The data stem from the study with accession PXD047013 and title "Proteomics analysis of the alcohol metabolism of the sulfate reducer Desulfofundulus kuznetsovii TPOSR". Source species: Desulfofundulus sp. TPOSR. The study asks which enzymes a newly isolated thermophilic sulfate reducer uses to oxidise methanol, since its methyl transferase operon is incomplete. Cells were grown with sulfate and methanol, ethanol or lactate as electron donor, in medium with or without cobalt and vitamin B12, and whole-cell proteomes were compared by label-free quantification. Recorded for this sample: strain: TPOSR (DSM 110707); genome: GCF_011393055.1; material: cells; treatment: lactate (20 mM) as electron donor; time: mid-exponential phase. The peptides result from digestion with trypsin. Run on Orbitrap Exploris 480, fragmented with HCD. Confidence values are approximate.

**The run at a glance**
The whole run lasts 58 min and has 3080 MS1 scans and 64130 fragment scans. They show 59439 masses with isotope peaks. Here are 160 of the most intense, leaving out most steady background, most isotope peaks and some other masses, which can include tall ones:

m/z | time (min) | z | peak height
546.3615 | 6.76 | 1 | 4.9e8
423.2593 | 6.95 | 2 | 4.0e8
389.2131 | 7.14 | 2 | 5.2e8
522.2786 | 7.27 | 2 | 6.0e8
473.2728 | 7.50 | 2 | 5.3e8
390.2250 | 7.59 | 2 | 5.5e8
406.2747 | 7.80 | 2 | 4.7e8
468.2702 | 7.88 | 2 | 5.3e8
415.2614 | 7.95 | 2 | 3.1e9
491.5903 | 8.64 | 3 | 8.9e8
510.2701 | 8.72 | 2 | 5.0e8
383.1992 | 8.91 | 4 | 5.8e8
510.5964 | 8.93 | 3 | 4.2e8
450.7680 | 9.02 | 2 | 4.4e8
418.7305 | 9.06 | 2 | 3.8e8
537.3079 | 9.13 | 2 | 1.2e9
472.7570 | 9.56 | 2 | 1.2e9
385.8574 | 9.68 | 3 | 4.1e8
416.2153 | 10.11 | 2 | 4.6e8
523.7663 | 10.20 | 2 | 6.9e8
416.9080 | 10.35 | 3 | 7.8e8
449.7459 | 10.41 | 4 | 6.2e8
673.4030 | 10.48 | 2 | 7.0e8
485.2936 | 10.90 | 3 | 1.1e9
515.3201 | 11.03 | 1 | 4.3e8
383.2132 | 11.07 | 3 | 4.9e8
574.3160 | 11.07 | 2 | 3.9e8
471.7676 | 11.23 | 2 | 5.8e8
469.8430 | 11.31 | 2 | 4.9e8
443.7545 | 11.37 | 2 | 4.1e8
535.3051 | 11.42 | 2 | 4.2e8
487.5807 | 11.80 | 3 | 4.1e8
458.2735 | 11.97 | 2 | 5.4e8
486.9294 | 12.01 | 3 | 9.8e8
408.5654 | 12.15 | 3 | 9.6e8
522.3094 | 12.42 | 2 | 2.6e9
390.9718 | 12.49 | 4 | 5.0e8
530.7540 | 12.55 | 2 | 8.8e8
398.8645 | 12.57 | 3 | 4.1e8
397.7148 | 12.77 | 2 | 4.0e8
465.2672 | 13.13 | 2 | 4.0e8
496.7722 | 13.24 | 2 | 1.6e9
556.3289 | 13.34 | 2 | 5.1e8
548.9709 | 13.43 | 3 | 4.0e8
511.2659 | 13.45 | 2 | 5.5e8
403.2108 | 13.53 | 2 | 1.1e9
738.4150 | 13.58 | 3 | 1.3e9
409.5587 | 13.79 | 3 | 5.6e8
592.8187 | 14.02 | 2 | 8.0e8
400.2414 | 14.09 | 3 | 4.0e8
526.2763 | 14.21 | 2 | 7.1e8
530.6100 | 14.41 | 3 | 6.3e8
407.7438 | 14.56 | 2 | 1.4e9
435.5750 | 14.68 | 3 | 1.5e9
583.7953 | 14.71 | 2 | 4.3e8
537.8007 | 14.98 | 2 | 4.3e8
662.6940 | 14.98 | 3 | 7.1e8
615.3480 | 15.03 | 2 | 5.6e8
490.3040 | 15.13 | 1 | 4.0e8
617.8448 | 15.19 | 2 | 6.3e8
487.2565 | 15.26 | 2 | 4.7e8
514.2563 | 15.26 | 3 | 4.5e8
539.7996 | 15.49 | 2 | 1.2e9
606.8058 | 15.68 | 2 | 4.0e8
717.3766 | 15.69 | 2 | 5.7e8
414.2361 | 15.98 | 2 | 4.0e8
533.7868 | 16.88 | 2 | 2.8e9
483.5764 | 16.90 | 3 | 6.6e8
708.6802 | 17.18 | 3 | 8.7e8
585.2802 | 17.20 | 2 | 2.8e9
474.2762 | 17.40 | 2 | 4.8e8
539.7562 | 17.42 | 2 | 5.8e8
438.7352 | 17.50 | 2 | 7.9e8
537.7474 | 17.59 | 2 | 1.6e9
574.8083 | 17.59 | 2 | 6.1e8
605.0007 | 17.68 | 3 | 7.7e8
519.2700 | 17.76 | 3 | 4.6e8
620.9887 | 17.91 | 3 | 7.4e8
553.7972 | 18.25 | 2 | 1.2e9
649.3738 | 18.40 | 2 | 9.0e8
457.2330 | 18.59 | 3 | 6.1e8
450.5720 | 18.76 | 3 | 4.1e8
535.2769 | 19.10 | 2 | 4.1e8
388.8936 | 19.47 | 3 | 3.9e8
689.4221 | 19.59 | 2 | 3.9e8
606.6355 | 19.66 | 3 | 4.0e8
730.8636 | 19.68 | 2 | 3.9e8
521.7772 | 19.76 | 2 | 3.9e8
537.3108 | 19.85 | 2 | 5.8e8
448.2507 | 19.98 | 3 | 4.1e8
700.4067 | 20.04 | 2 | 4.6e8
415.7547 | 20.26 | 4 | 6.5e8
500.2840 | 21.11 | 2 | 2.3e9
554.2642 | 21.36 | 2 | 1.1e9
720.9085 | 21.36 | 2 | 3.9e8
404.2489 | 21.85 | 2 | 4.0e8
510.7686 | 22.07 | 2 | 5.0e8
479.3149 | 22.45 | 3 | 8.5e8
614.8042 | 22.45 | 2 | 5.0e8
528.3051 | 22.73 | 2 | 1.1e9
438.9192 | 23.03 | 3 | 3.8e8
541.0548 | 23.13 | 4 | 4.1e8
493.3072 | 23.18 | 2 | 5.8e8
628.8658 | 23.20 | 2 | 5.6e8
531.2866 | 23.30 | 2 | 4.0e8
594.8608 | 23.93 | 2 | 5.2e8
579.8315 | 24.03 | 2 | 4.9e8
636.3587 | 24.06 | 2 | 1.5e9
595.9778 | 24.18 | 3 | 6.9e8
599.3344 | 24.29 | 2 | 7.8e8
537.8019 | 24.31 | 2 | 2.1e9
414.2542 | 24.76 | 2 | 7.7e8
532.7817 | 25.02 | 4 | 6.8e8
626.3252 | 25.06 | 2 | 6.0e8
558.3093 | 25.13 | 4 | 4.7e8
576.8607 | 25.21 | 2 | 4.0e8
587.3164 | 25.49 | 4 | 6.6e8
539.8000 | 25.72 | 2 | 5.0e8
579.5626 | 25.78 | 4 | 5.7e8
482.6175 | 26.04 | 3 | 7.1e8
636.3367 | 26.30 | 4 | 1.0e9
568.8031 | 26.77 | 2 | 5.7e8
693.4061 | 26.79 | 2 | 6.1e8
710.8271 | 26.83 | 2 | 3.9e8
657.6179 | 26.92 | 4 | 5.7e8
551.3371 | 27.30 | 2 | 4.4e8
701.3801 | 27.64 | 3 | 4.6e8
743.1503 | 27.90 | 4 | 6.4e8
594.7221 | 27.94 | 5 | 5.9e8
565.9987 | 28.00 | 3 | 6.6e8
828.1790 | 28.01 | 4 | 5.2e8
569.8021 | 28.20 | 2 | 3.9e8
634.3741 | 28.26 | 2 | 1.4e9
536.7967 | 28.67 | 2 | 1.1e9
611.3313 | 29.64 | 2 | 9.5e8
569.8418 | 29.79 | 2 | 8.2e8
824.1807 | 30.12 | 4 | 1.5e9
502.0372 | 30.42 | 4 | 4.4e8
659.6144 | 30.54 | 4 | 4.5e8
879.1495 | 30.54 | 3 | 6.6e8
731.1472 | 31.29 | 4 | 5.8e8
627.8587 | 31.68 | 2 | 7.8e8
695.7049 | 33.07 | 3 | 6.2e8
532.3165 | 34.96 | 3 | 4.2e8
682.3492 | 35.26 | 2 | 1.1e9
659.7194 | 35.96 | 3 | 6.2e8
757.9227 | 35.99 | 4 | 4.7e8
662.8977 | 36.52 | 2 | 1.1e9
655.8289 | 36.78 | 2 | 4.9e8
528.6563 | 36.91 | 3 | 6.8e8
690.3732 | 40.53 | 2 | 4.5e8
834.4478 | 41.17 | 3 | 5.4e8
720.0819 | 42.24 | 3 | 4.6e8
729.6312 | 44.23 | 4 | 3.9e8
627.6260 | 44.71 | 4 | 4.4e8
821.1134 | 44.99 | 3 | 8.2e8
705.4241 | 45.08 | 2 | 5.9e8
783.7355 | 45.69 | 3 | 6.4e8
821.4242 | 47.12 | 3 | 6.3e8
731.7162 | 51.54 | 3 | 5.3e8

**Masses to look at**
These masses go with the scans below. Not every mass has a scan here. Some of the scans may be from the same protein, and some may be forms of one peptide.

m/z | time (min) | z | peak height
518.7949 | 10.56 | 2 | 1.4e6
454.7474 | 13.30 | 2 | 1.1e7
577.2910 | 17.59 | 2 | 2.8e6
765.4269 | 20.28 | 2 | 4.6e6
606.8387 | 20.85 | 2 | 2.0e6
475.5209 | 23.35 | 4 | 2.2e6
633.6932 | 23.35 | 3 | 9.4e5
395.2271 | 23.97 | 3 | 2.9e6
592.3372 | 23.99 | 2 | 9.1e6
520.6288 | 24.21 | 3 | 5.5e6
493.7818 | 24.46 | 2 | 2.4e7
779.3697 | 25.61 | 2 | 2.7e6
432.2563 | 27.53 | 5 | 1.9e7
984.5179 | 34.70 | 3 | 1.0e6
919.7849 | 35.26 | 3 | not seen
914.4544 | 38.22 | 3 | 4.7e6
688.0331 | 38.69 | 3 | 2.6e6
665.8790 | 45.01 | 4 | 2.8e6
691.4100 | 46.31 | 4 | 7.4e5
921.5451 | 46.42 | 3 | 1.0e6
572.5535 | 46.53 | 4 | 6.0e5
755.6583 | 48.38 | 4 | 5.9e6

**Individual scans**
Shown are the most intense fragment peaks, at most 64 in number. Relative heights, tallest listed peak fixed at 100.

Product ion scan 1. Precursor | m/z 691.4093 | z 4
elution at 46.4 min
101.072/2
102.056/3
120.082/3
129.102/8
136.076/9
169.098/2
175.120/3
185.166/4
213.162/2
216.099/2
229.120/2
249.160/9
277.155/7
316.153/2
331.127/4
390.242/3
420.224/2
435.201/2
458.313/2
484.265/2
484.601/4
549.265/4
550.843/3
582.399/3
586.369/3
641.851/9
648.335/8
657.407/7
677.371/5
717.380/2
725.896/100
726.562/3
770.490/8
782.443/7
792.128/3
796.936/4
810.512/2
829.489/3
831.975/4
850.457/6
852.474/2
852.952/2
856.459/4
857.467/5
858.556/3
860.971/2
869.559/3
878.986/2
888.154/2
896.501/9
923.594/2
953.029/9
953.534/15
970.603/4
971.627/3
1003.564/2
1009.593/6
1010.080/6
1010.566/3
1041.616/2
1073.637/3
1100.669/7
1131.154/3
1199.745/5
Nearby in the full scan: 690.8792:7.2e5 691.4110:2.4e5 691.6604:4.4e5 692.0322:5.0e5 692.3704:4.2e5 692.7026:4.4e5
Sequence: LYILNKILEVIPAPRPELSPYAPR (secure, 99%)
Protein: Polyribonucleotide nucleotidyltransferase (pnp, A0A1M6B5I4, Desulfofundulus thermosubterraneus)
Labelled peaks: y13^2 725.896; y17^2 iso1 953.534; a2 249.160; y11^2 641.851; imm. Y 136.076; y17^2 953.029; y16^2 896.501; b2 277.155; y14^2 782.443; b9 1100.669; y18^2 1009.593; b10 1199.745; y12^2 677.371; int VI-CO 185.166; y15^2 831.975; y13^3 iso1 484.601; y1 175.120; b8 971.627; b7 858.556; b3 390.242; y19^2 1073.637; b9^2 550.843; imm. E 102.056; y22^3 829.489; int EV 229.120; y13^3 484.265; int VI 213.162; int PA 169.098; y13-NH3^2 717.380
Probable second peptide in the scan: TNDVAGDGTTTATVLAQAIVR, charge 3, m/z 692.03; its peaks: b2 216.099; b3 331.127; y4 458.313; y5 586.369; y6 657.407; y7 770.490; y8 869.559

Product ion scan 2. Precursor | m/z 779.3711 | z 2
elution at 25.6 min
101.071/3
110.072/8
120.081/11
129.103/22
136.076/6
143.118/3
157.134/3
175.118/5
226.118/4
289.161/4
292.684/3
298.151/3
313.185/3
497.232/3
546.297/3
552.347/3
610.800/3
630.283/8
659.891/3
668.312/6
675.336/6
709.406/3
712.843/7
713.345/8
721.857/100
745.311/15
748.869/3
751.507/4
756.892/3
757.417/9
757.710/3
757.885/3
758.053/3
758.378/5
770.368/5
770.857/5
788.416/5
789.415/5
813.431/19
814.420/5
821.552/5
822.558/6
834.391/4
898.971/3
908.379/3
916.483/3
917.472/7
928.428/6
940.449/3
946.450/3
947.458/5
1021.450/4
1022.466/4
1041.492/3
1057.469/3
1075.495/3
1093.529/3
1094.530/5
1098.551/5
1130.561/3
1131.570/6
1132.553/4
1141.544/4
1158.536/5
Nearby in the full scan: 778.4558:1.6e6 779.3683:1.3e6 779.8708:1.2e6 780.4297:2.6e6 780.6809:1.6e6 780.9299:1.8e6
Sequence: DQRTEDYITGRFG (secure, 99%)
Protein: Phosphate ABC transporter ATP-binding protein, PhoT family (SAMN02745219_00662, A0A1M6CFW5, Desulfofundulus thermosubterraneus)
Labelled peaks: y12^2 721.857; y7 813.431; b6 745.311; imm. F 120.081; y12-NH3^2 713.345; b5 630.283; y12-H2O^2 712.843; b11^2 668.312; imm. Y 136.076; precursor-H2O^2 770.368; precursor-NH3^2 770.857; y10 1158.536; b8 1021.450; imm. Q 101.071; b7 908.379

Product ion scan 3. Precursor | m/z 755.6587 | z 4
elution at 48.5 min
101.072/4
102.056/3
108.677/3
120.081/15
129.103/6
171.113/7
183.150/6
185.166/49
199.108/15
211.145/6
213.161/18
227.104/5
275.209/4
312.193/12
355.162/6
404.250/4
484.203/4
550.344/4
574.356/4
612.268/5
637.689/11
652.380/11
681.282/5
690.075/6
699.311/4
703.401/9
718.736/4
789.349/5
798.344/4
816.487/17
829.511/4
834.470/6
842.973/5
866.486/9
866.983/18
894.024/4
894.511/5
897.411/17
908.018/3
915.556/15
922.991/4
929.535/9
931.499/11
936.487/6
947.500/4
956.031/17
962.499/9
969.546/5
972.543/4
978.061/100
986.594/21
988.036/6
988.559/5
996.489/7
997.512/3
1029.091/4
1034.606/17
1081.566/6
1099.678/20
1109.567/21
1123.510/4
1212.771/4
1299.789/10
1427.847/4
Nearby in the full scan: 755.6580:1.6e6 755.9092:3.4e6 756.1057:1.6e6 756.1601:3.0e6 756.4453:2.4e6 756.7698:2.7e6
Sequence: LVE[+14.0157]SFQE[+14.0157]TFPEQEQSILAVIEAVEKK (favoured, 80%)
Protein: Polyribonucleotide nucleotidyltransferase (pnp, A0A1M6B5I4, Desulfofundulus thermosubterraneus), if the peptide is right
Labelled peaks: a2 185.166; y9 986.594; b9 1109.567; y10 1099.678; b2 213.161; y7 816.487; y17^2 956.031; imm. F 120.081; y8 915.556; int PE-CO 199.108; y17^3 637.689; y12 1299.789; y6 703.401; int AV 171.113; y24^3 936.487; a9 1081.566; y15-NH3^2 834.470; int PEQ 355.162; y1-H2O 129.103; int PE 227.104; int PEQEQ 612.268; y10^2 550.344; y2 275.209; y3 404.250; y11 1212.771; y5 574.356; int PEQE 484.203; y13 1427.847; imm. Q 101.072; imm. E 102.056

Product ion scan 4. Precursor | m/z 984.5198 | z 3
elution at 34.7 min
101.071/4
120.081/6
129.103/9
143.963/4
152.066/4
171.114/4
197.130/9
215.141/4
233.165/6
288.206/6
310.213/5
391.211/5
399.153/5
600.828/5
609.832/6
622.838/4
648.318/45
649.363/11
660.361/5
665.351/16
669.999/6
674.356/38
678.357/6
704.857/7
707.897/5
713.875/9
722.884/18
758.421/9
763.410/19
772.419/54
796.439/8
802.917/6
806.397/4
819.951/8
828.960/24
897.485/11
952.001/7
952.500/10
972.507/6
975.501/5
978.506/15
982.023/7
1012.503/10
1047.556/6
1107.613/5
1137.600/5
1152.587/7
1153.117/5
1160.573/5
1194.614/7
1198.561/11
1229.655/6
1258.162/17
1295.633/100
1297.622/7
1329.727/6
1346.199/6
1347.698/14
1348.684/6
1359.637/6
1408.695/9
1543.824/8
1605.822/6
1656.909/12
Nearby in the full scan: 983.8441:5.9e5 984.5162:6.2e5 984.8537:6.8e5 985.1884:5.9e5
Sequence: EIGHGALAERALEPVIPGEDTFPYTIR (secure, 99%)
Protein: Polyribonucleotide nucleotidyltransferase (pnp, A0A1M6B5I4, Desulfofundulus thermosubterraneus)
Labelled peaks: y11 1295.633; b15^2 772.419; y11^2 648.318; b13^2 674.356; b16^2 828.960; b15-H2O^2 763.410; b14^2 722.884; y23^2 1258.162; b13-H2O^2 665.351; precursor-H2O^3 978.506; b13 1347.698; b16 1656.909; y5 649.363; y10 1198.561; y7 897.485; y8 1012.503; b14-H2O^2 713.875; int PV 197.130; y12 1408.695; y6 796.439; b16-H2O^2 819.951; b15 1543.824; y12^2 704.857; y22^2 1229.655; imm. F 120.081; y14^2 802.917; y2 288.206; b7 678.357; b12^2 609.832; y25-H2O^2 1346.199; int PGED 399.153; int PVI 310.213; y20^2 1137.600; b12-H2O^2 600.828; int IG 171.114; a2 215.141

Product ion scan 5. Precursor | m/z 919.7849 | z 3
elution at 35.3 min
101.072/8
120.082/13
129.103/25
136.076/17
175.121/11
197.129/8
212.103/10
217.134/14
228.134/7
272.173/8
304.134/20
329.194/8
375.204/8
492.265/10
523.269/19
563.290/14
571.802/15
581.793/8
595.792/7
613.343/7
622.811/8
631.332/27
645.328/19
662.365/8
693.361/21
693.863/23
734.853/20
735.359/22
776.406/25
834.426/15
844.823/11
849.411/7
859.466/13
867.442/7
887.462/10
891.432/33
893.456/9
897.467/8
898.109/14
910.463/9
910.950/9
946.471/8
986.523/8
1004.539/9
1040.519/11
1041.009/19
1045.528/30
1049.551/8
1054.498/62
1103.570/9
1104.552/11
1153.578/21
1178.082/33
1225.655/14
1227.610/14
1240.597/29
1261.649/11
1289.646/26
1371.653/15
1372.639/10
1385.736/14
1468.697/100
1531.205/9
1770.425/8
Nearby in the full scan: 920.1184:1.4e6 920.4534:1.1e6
Sequence: VGM[+15.9949]VFQRPNPFPMSVYDNVAYGPR (secure, 99%)
Protein: Phosphate ABC transporter ATP-binding protein, PhoT family (SAMN02745219_00662, A0A1M6CFW5, Desulfofundulus thermosubterraneus)
Labelled peaks: y13 1468.697; y9 1054.498; y8 891.432; y20^2 1178.082; b9 1045.528; y11 1240.597; b11 1289.646; a2 129.103; y7 776.406; b12^2 693.863; y13^2 iso1 735.359; y10 1153.578; y13^2 734.853; b3 304.134; b11^2 645.328; b9^2 523.269; imm. Y 136.076; b10^2 571.802; b7 834.426; y12 1371.653; y5 563.290; b11-CH4SO 1225.655; y21^2 1227.610; imm. F 120.082; y1 175.121; a11 1261.649; y19^2 1104.552; y18^2 1040.519; y4 492.265; int PN 212.103; y2 272.173; y3 329.194; imm. Q 101.072; int VFQ 375.204; y6 662.365

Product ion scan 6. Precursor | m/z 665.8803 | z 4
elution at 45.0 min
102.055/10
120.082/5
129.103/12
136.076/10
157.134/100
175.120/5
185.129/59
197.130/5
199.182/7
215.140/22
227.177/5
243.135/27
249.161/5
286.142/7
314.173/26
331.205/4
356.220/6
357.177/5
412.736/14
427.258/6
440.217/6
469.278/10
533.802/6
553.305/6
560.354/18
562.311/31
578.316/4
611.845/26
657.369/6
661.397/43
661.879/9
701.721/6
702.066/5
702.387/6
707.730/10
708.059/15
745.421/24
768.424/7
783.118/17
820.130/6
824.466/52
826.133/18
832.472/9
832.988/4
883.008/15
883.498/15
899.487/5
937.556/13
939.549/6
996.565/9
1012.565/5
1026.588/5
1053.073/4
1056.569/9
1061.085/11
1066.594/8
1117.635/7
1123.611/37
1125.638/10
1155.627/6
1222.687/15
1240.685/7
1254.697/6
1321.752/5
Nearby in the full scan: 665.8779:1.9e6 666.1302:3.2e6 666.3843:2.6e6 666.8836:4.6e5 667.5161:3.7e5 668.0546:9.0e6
Sequence: ALEIIENITKDVVVGEIYTGKVTR (secure, 99%)
Protein: Polyribonucleotide nucleotidyltransferase (pnp, A0A1M6B5I4, Desulfofundulus thermosubterraneus)
Labelled peaks: a2 157.134; b2 185.129; y7 824.466; y6 661.397; y10 1123.611; y10^2 562.311; int LE 243.135; b3 314.173; y11^2 611.845; y20^3 745.421; int IT 215.140; y5 560.354; y22^3 826.133; y21^3 783.118; y19^3 iso1 708.059; y11 1222.687; y16^2 883.008; y7^2 412.736; y8 937.556; y19^2 1061.085; imm. Y 136.076; imm. E 102.055; b10 1125.638; y8^2 469.278; y19^3 707.730; y15^2 832.472; y18^2 996.565; y9 1066.594; int VGE 286.142; y20^2 1117.635; b11 1240.685; y14^2 768.424; int II-CO 199.182; b4 427.258; y9^2 533.802; y17^2 939.549; int LEI 356.220; y10-H2O^2 553.305; y1 175.120; int IEN 357.177; int II 227.177; int IT-H2O 197.130; y12 1321.752; y6^2 331.205

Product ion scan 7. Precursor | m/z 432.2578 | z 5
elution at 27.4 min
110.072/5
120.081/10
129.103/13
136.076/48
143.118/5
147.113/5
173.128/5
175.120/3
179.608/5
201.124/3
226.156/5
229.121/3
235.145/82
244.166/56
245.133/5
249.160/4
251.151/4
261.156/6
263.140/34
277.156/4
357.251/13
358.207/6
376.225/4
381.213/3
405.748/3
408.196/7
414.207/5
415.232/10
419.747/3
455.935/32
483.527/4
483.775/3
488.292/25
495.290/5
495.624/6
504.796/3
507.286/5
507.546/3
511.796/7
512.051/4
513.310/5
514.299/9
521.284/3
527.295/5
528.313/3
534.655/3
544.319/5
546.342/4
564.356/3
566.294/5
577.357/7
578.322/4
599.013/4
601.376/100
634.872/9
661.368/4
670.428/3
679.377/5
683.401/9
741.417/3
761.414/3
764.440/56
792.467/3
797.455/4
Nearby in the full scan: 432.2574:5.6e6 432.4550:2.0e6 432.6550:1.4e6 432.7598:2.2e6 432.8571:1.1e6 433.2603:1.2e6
Sequence: IIHTVIDPDKIREVIGPGGK (favoured, 70%); ILHTVIDPDKIREVIGPGGK (outside chance, 25%)
Leucine and isoleucine cannot be told apart here.
Protein: Polyribonucleotide nucleotidyltransferase (pnp, A0A1M6B5I4, Desulfofundulus thermosubterraneus)
Labelled peaks, assuming the first: y13^3 455.935; y1-H2O 129.103; y5 415.232; y12^2 634.872; y13^2 683.401; y11^2 577.357; y3 261.156; y4 358.207; y1 147.113; y10^2 513.310; y4^2 179.608; imm. H 110.072; b5-H2O 546.342; y15^2 797.455; y6 528.313; b7 792.467; b5 564.356; y10-NH3^2 504.796

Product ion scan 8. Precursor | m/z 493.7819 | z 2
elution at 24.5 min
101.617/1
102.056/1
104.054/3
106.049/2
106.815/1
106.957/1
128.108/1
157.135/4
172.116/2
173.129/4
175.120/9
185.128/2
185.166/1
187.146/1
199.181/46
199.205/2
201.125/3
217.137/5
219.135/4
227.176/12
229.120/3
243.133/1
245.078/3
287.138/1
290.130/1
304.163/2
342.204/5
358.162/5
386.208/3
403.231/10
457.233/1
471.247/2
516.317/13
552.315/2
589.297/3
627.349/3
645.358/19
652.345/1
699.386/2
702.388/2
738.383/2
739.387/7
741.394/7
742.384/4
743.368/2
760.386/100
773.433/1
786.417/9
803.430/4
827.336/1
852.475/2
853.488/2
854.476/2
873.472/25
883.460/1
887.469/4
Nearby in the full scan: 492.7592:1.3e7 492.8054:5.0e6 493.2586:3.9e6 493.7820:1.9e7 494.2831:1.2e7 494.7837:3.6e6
Sequence: LLDEIVER (secure, 99%)
Protein: Phosphate ABC transporter ATP-binding protein, PhoT family (SAMN02745219_00662, A0A1M6CFW5, Desulfofundulus thermosubterraneus)
Labelled peaks: y6 760.386; a2 199.181; y7 873.472; y5 645.358; y4 516.317; b2 227.176; y3 403.231; y1 175.120; b3 342.204; int LDE 358.162; y5-H2O 627.349; int DE 245.078; int LD 229.120; y3-NH3 386.208; int LD-CO 201.125; y2 304.163; b4 471.247; int EI 243.133; int DEIV 457.233; y2-NH3 287.138; imm. E 102.056

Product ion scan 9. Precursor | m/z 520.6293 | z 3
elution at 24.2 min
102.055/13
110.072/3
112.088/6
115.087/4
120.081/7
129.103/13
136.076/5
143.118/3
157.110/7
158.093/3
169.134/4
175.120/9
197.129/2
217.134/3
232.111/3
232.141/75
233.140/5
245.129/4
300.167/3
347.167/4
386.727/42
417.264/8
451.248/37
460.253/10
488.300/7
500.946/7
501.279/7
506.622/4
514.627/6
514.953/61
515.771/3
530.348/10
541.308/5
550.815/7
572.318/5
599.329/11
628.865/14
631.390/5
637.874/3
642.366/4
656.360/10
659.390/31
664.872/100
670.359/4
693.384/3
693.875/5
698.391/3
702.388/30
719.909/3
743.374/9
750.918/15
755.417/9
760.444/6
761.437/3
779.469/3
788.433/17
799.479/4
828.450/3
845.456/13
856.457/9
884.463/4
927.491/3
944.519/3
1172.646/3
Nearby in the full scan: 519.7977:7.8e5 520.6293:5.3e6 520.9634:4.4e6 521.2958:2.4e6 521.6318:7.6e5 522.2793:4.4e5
Sequence: RFILEEGVRIDGR (secure, 99%)
Protein: Polyribonucleotide nucleotidyltransferase (pnp, A0A1M6B5I4, Desulfofundulus thermosubterraneus)
Labelled peaks: b11^2 664.872; y2 232.141; precursor-NH3^3 514.953; y7^2 386.727; y8^2 451.248; b5 659.390; y12^2 702.388; b6 788.433; b7 845.456; imm. E 102.055; y5-NH3 599.329; b4 530.348; y4 460.253; b11-NH3^2 656.360; y1 175.120; y7-NH3 755.417; b3 417.264; y1-H2O 157.110; b9^2 550.815; imm. F 120.081; imm. R-NH3 112.088; precursor-H2O^3 514.627; y12-NH3^2 693.875; y10^2 572.318; y3 347.167; y8-NH3 884.463; b5-NH3 642.366; b8-NH3 927.491; b12^2 693.384; b8 944.519; y5-NH3^2 300.167; y9^2 515.771; y6-NH3 698.391; y1-NH3 158.093

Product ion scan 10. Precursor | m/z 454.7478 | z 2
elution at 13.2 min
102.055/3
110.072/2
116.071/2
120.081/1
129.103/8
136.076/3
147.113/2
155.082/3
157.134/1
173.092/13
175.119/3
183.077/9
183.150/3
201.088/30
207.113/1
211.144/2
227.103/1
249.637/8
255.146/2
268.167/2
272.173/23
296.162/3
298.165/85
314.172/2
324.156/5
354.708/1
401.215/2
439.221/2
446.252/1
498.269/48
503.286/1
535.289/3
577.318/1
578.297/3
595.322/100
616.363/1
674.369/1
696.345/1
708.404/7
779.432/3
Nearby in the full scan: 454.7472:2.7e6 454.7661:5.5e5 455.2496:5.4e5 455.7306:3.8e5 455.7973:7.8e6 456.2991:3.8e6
Sequence: EALPPEPR (secure, 99%)
Protein: Polyribonucleotide nucleotidyltransferase (pnp, A0A1M6B5I4, Desulfofundulus thermosubterraneus)
Labelled peaks: y5 595.322; y5^2 298.165; y4 498.269; b2 201.088; y2 272.173; a2 173.092; b2-H2O 183.077; y4^2 249.637; y6 708.404; int PPE 324.156; y1 175.119; int LP-CO 183.150; a1 102.055; b3-H2O 296.162; y5-NH3 578.297; y3 401.215; b3 314.172; y2-NH3 255.146; int LP 211.144; y6^2 354.708; int PE 227.103

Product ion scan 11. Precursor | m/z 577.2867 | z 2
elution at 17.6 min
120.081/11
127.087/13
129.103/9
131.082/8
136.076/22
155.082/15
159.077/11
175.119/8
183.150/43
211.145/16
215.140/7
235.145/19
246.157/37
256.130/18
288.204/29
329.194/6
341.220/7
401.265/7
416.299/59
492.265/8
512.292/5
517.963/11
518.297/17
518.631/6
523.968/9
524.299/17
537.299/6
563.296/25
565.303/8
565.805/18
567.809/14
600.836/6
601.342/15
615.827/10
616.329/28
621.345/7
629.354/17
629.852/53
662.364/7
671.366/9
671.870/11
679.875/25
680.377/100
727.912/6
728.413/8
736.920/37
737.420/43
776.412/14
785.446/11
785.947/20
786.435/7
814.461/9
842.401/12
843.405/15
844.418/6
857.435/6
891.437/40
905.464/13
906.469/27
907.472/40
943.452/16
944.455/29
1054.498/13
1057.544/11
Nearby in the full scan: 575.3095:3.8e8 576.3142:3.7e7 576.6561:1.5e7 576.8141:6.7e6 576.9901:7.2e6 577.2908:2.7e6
Against scan 5, this peptide measures about 1603.77 Da lighter. The peaks in common include that scan's y1, y3, y4, y5, y6, y7, y8 and y9.
Sequence: VYDNVAYGPR (probable, 90%)
Protein: Phosphate ABC transporter ATP-binding protein, PhoT family (SAMN02745219_00662, A0A1M6CFW5, Desulfofundulus thermosubterraneus)
Labelled peaks: y8 891.437; y5 563.296; imm. Y 136.076; a2 235.145; y7 776.412; y9 1054.498; y4 492.265; y1 175.119; y6 662.364; y3 329.194

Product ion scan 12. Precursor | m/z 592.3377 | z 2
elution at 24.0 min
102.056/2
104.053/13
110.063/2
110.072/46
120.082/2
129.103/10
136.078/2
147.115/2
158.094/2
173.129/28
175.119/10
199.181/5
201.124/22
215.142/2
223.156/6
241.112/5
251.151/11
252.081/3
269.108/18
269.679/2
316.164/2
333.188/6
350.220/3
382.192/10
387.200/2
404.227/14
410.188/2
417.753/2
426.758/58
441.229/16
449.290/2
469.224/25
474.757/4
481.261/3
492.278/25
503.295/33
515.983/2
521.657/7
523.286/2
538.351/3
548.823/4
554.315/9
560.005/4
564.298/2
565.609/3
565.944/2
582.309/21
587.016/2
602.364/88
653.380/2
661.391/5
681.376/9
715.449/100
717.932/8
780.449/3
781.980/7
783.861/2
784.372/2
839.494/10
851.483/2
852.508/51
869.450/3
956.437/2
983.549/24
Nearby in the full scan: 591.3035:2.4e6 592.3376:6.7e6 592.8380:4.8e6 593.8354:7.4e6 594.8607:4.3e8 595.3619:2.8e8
Sequence: SLMHLVVAGTR (secure, 99%)
Protein: Polyribonucleotide nucleotidyltransferase (pnp, A0A1M6B5I4, Desulfofundulus thermosubterraneus)
Labelled peaks: y7 715.449; y6 602.364; y8^2 426.758; y8 852.508; imm. H 110.072; y5 503.295; a2 173.129; b4 469.224; y9^2 492.278; y9 983.549; b2 201.124; b5 582.309; int MH 269.108; a4 441.229; y4 404.227; imm. M 104.053; int HL 251.151; y1 175.119; int LMH 382.192; a5 554.315; b6 681.376; y3 333.188; int HL-CO 223.156; int MH-CO 241.112; y10^2 548.823; b7 780.449; int HLV 350.220; int MHLV 481.261; y4-NH3 387.200; y1-NH3 158.094; b8 851.483; y8-H2O^2 417.753; a6 653.380; y3-NH3 316.164; b5-H2O 564.298; int HLVV 449.290

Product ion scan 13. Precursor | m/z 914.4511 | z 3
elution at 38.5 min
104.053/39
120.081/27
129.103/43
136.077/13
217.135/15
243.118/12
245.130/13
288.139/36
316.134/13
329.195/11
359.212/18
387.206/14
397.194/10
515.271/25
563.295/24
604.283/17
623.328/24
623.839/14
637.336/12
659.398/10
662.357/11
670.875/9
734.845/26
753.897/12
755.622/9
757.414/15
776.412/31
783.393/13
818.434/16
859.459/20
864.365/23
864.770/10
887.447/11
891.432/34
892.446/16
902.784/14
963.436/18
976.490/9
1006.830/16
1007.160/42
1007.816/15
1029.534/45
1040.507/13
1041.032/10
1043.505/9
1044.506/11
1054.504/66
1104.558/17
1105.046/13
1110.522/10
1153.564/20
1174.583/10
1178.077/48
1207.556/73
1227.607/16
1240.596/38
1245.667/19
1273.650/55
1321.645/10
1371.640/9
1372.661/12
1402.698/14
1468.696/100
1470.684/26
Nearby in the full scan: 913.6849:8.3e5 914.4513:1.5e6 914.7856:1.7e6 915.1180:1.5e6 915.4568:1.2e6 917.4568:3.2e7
Against scan 5, the neutral mass is about 16.00 Da lighter. Recurring here: that scan's y10, y11, y12, y13, y13^2, y19^2, y20^2 and y21^2. Shifted by that mass, divided by the ion's charge: that scan's b3 to 288.139, b7 to 818.434, b9 to 1029.534, b9^2 to 515.271, b11 to 1273.650.
Sequence: VGMVFQRPNPFPMSVYDNVAYGPR (secure, 99%)
Protein: Phosphate ABC transporter ATP-binding protein, PhoT family (SAMN02745219_00662, A0A1M6CFW5, Desulfofundulus thermosubterraneus)
Labelled peaks: y13 1468.696; y9 1054.504; b11 1273.650; y20^2 1178.077; b9 1029.534; a2 129.103; imm. M 104.053; y11 1240.596; b3 288.139; y8 891.432; y7 776.412; imm. F 120.081; y13^2 734.845; b9^2 515.271; y5 563.295; y10 1153.564; a11 1245.667; a4 359.212; y19^2 1104.558; b7 818.434; y21^2 1227.607; int PF-CO 217.135; b4 387.206; int PMS 316.134; b18^2 1040.507; imm. Y 136.077; int PF 245.130; b11^2 637.336; y6 662.357; y3 329.195; y23^2 1321.645; y12 1371.640

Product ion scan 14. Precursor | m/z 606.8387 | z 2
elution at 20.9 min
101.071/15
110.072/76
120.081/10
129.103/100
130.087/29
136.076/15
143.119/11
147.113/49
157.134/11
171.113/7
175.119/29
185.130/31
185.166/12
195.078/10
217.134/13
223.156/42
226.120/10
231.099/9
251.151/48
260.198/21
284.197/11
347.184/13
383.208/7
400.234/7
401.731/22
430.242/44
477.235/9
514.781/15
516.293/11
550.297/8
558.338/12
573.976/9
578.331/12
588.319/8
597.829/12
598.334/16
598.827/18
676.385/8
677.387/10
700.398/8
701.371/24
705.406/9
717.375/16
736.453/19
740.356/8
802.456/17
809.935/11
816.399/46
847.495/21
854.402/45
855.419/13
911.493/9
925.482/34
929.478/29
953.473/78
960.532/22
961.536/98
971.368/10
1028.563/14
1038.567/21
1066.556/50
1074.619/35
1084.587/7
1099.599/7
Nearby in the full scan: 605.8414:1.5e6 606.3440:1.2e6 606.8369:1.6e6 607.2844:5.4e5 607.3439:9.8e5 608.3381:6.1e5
Sequence: IAVIDGQGGGIGR (probable, 85%)
Protein: DUF3842 family protein (GFC01_06490, A0A6N7IS10, Desulfofundulus thermobenzoicus)
Labelled peaks: y9 816.399; b2 185.130; y1 175.119; y10 929.478; y8 701.371; b12 1038.567; precursor-NH3^2 598.334; imm. Q 101.071; y11^2 514.781; y11 1028.563; precursor-H2O^2 597.829; b3 284.197; y6 516.293; a2 157.134; y12^2 550.297; y12 1099.599

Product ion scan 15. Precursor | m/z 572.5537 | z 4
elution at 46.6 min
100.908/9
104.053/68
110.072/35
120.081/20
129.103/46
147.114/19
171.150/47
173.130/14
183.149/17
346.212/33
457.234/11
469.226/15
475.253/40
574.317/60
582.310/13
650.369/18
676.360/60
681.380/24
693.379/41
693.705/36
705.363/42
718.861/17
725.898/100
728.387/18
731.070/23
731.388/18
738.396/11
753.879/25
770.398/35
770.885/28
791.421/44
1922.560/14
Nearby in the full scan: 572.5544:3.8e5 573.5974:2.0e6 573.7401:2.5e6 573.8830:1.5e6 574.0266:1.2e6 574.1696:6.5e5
Sequence: SLMHLVVAGTRDAVMMVEAGAK selected as M+1 (secure, 99%)
Protein: Polyribonucleotide nucleotidyltransferase (pnp, A0A1M6B5I4, Desulfofundulus thermosubterraneus)
Labelled peaks: b14^2 725.898; imm. M 104.053; y6 574.317; b13^2 676.360; y1-H2O 129.103; b15^2 791.421; y7 705.363; y5 475.253; imm. H 110.072; y4 346.212; y15^2 753.879; b6 681.380; y1 147.114; b4 469.226; a2 173.130; b5 582.310

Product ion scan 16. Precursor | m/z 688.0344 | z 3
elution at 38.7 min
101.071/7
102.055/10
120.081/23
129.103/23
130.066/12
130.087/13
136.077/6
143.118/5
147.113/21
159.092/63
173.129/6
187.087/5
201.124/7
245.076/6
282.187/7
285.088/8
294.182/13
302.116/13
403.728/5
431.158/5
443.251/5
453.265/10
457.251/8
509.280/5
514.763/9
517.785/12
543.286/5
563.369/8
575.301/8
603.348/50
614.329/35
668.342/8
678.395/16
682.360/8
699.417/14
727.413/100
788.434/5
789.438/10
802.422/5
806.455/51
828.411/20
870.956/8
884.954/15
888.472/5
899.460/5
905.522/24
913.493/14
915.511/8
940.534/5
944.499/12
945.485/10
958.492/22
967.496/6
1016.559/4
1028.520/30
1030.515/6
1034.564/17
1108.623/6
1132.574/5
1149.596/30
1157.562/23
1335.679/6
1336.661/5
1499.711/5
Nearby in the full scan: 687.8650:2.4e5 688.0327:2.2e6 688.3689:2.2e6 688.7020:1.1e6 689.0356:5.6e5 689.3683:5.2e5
Sequence: SLRDAALWDEVQDRLFK (secure, 99%)
Protein: Phosphate ABC transporter ATP-binding protein, PhoT family (SAMN02745219_00662, A0A1M6CFW5, Desulfofundulus thermosubterraneus)
Labelled peaks: b7 727.413; imm. W 159.092; y6 806.455; b6 614.329; b9 1028.520; y9 1149.596; y7 905.522; b10 1157.562; y1-H2O 129.103; imm. F 120.081; b16^2 958.492; y1 147.113; b14^2 828.411; y8 1034.564; y5 678.395; b15^2 884.954; a7 699.417; b8 913.493; y2 294.182; y1-NH3 130.087; int WD 302.116; y8^2 517.785; imm. E 102.055; y7^2 453.265; b9^2 514.763; b8^2 457.251; y4 563.369; y10^2 668.342; y9^2 575.301; precursor-NH3^3 682.360; y4^2 282.187; imm. Q 101.071; b2 201.124; int DE 245.076; a2 173.129; y10 1335.679; y9-NH3 1132.574; b13 1499.711; b5 543.286; int WDE 431.158; y6^2 403.728; y8-H2O 1016.559

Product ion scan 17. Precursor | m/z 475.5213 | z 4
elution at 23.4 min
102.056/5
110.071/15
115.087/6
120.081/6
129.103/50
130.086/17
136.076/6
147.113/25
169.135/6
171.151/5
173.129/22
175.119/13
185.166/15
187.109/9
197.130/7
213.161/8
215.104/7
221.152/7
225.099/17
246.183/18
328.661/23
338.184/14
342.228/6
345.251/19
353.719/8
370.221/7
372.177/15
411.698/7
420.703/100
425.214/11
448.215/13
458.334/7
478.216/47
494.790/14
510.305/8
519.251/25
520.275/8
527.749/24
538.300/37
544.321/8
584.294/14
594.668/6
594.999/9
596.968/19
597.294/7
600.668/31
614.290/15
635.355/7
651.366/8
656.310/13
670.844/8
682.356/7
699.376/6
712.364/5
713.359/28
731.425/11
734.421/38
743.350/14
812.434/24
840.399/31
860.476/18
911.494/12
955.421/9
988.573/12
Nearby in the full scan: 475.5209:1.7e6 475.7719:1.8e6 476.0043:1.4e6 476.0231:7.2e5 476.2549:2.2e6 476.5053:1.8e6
Sequence: VNRVEDVVKEGDTIVVK (secure, 99%)
Protein: Polyribonucleotide nucleotidyltransferase (pnp, A0A1M6B5I4, Desulfofundulus thermosubterraneus)
Labelled peaks: y1-H2O 129.103; y16^3 600.668; b6 713.359; y1 147.113; b7 812.434; y3^2 173.129; y3 345.251; y2 246.183; y8 860.476; y1-NH3 130.086; y9^2 494.790; b8 911.494; y9 988.573; y7 731.425; b12^2 670.844; y10^2 544.321; y12^2 651.366; b3 370.221; y4 458.334; a3 342.228; b13-H2O^2 712.364; imm. E 102.056
Probable second peptide in the scan: SLSHLPVIVDPSHATGDR, charge 4, m/z 476.00; its peaks: y1 175.119; b4 425.214; y4 448.215; y5 519.251; b5 538.300; b6 635.355; y6 656.310; b7 734.421; y7 743.350; y8 840.399; y9 955.421

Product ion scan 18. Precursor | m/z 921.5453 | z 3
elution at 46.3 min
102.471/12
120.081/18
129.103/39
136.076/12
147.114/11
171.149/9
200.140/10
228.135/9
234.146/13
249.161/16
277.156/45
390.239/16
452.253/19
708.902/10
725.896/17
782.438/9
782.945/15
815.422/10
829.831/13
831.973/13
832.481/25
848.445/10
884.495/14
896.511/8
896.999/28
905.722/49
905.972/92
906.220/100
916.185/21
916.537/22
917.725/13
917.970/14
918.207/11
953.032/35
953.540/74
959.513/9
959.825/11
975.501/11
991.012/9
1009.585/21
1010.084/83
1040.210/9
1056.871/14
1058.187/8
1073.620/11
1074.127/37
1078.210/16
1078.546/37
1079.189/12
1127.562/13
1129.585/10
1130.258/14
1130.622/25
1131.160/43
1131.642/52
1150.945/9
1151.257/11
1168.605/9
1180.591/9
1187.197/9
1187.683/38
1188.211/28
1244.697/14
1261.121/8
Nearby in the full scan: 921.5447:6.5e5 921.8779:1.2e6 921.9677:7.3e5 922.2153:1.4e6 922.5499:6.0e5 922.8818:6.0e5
The same neutral mass as scan 1, in a different charge state and at about the same time. Recurring here: scan 1's b2, b3, y13^2, y14^2, y15^2, y17^2, y18^2 and y19^2.
Sequence: LYILNKILEVIPAPRPELSPYAPR (probable, 90%)
Protein: Polyribonucleotide nucleotidyltransferase (pnp, A0A1M6B5I4, Desulfofundulus thermosubterraneus)
Labelled peaks: y17^2 iso1 953.540; b2 277.156; y17^2 953.032; y15^2 iso1 832.481; y18^2 1009.585; y13^2 725.896; a2 249.161; b3 390.239; y14^2 iso1 782.945; y15^2 831.973; imm. Y 136.076; y19^2 1073.620; y14^2 782.438; y10-NH3 1168.605; y21^2 1187.197

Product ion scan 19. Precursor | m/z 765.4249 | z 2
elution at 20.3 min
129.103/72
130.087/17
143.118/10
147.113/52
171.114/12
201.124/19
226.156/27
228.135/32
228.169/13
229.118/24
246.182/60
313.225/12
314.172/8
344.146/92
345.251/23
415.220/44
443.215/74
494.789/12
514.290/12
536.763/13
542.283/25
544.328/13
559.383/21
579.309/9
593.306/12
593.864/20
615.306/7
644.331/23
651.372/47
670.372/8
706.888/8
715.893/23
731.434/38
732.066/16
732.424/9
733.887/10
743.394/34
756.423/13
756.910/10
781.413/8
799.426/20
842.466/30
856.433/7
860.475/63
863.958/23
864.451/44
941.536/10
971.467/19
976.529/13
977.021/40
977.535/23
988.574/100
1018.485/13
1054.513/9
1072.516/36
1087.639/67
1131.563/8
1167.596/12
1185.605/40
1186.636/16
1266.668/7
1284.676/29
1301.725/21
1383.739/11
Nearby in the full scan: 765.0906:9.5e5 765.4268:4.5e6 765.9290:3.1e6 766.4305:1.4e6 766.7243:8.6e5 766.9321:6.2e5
Against scan 17, the neutral mass is about 369.22 Da lighter. The peaks in common include scan 17's y2, y3, y7, y8, y9, y9^2, y10^2 and y12^2. Shifted by that mass: scan 17's b6 to 344.146 (b3 here), b7 to 443.215 (b4 here), b8 to 542.283 (b5 here).
Sequence: VEDVVKEGDTIVVK (secure, 99%)
Protein: Polyribonucleotide nucleotidyltransferase (pnp, A0A1M6B5I4, Desulfofundulus thermosubterraneus)
Labelled peaks: y9 988.574; b3 344.146; b4 443.215; y1-H2O 129.103; y10 1087.639; y8 860.475; y2 246.182; y1 147.113; y12^2 651.372; a4 415.220; b11 1185.605; y7 731.434; b10 1072.516; y8-H2O 842.466; b12 1284.676; b5 542.283; b2 229.118; y13^2 715.893; y3 345.251; y12 1301.725; y5 559.383; b7 799.426; y11^2 593.864; a2 201.124; b9 971.467; y1-NH3 130.087; y10^2 544.328; b10^2 536.763; precursor-H2O^2 756.423; b11-H2O 1167.596; a5 514.290; b11^2 593.306; y9^2 494.789; b13 1383.739; precursor-NH3^2 756.910; b10-H2O 1054.513; y13-H2O^2 706.888; b6 670.372; int DVV 314.172; b7-H2O 781.413; b12-H2O 1266.668

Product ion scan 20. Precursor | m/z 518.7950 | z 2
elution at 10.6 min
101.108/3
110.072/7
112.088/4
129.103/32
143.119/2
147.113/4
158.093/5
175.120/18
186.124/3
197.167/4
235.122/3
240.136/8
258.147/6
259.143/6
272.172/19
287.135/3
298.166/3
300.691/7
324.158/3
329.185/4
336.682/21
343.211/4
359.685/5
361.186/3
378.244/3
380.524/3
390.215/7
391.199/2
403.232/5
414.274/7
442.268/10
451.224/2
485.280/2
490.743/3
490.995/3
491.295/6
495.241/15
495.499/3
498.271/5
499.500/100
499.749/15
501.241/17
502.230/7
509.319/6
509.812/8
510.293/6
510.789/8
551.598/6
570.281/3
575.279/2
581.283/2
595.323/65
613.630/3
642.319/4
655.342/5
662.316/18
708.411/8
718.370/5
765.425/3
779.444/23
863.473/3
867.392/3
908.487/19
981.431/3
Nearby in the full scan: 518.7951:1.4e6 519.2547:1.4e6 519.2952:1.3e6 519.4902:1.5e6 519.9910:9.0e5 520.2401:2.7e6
Against scan 10, the neutral mass is about 128.09 Da heavier. The peaks in common include that scan's y1, y2, y4, y5, y5^2 and y6. Shifted by that mass: that scan's b2 to 329.185 (b3 here), b3 to 442.268 (b4 here).
Sequence: KEALPPEPR (secure, 99%)
Protein: Polyribonucleotide nucleotidyltransferase (pnp, A0A1M6B5I4, Desulfofundulus thermosubterraneus)
Labelled peaks: y5 595.323; y7 779.444; y8 908.487; y2 272.172; y1 175.120; b4 442.268; y6 708.411; b2-H2O 240.136; a4 414.274; b2 258.147; y1-NH3 158.093; y4 498.271; imm. R-NH3 112.088; b3 329.185; b7 765.425; a1 101.108; int PPE 324.158; y5^2 298.166

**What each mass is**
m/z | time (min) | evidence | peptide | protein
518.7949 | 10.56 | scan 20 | KEALPPEPR | pnp
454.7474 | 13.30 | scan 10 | EALPPEPR | pnp
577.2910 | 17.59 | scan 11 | VYDNVAYGPR | Phosphate ABC transporter ATP-binding protein, PhoT family (A0A1M6CFW5)
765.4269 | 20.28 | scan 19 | VEDVVKEGDTIVVK | pnp
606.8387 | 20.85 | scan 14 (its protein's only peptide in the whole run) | IAVIDGQGGGIGR | DUF3842 family protein (A0A6N7IS10) (rests on one peptide)
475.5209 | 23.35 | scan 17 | VNRVEDVVKEGDTIVVK | pnp
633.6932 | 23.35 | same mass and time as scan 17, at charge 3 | VNRVEDVVKEGDTIVVK | pnp
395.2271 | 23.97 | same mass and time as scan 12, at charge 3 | SLMHLVVAGTR | pnp
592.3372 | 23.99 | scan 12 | SLMHLVVAGTR | pnp
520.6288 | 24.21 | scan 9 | RFILEEGVRIDGR | pnp
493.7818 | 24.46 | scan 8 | LLDEIVER | Phosphate ABC transporter ATP-binding protein, PhoT family (A0A1M6CFW5)
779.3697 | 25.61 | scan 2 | DQRTEDYITGRFG | Phosphate ABC transporter ATP-binding protein, PhoT family (A0A1M6CFW5)
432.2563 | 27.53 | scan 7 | IIHTVIDPDKIREVIGPGGK (I or L uncertain) | pnp
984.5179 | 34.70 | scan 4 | EIGHGALAERALEPVIPGEDTFPYTIR | pnp
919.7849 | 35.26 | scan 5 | VGM[+15.9949]VFQRPNPFPMSVYDNVAYGPR | Phosphate ABC transporter ATP-binding protein, PhoT family (A0A1M6CFW5)
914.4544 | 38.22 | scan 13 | VGMVFQRPNPFPMSVYDNVAYGPR | Phosphate ABC transporter ATP-binding protein, PhoT family (A0A1M6CFW5)
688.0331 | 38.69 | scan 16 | SLRDAALWDEVQDRLFK | Phosphate ABC transporter ATP-binding protein, PhoT family (A0A1M6CFW5)
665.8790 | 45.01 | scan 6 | ALEIIENITKDVVVGEIYTGKVTR | pnp
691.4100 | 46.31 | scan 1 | LYILNKILEVIPAPRPELSPYAPR | pnp
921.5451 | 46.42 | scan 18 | LYILNKILEVIPAPRPELSPYAPR | pnp
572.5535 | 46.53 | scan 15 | SLMHLVVAGTRDAVMMVEAGAK selected as M+1 | pnp
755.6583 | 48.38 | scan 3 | LVE[+14.0157]SFQE[+14.0157]TFPEQEQSILAVIEAVEKK (uncertain) | pnp, if the peptide is right

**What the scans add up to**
- Scans 1, 4, 6, 7, 9, 10, 12, 15, 17, 18, 19 and 20: 11 peptides of Polyribonucleotide nucleotidyltransferase (pnp, A0A1M6B5I4, Desulfofundulus thermosubterraneus). These scans cover residues 175-196, 318-330, 411-437, 542-585, 619-642, 676-692 and 707-715 of its 731 residues. Scan 3 may belong here too.
- Scans 2, 5, 8, 11, 13 and 16: 5 peptides of Phosphate ABC transporter ATP-binding protein, PhoT family (SAMN02745219_00662, A0A1M6CFW5, Desulfofundulus thermosubterraneus). These scans cover residues 89-112, 121-145 and 241-253 of its 253 residues.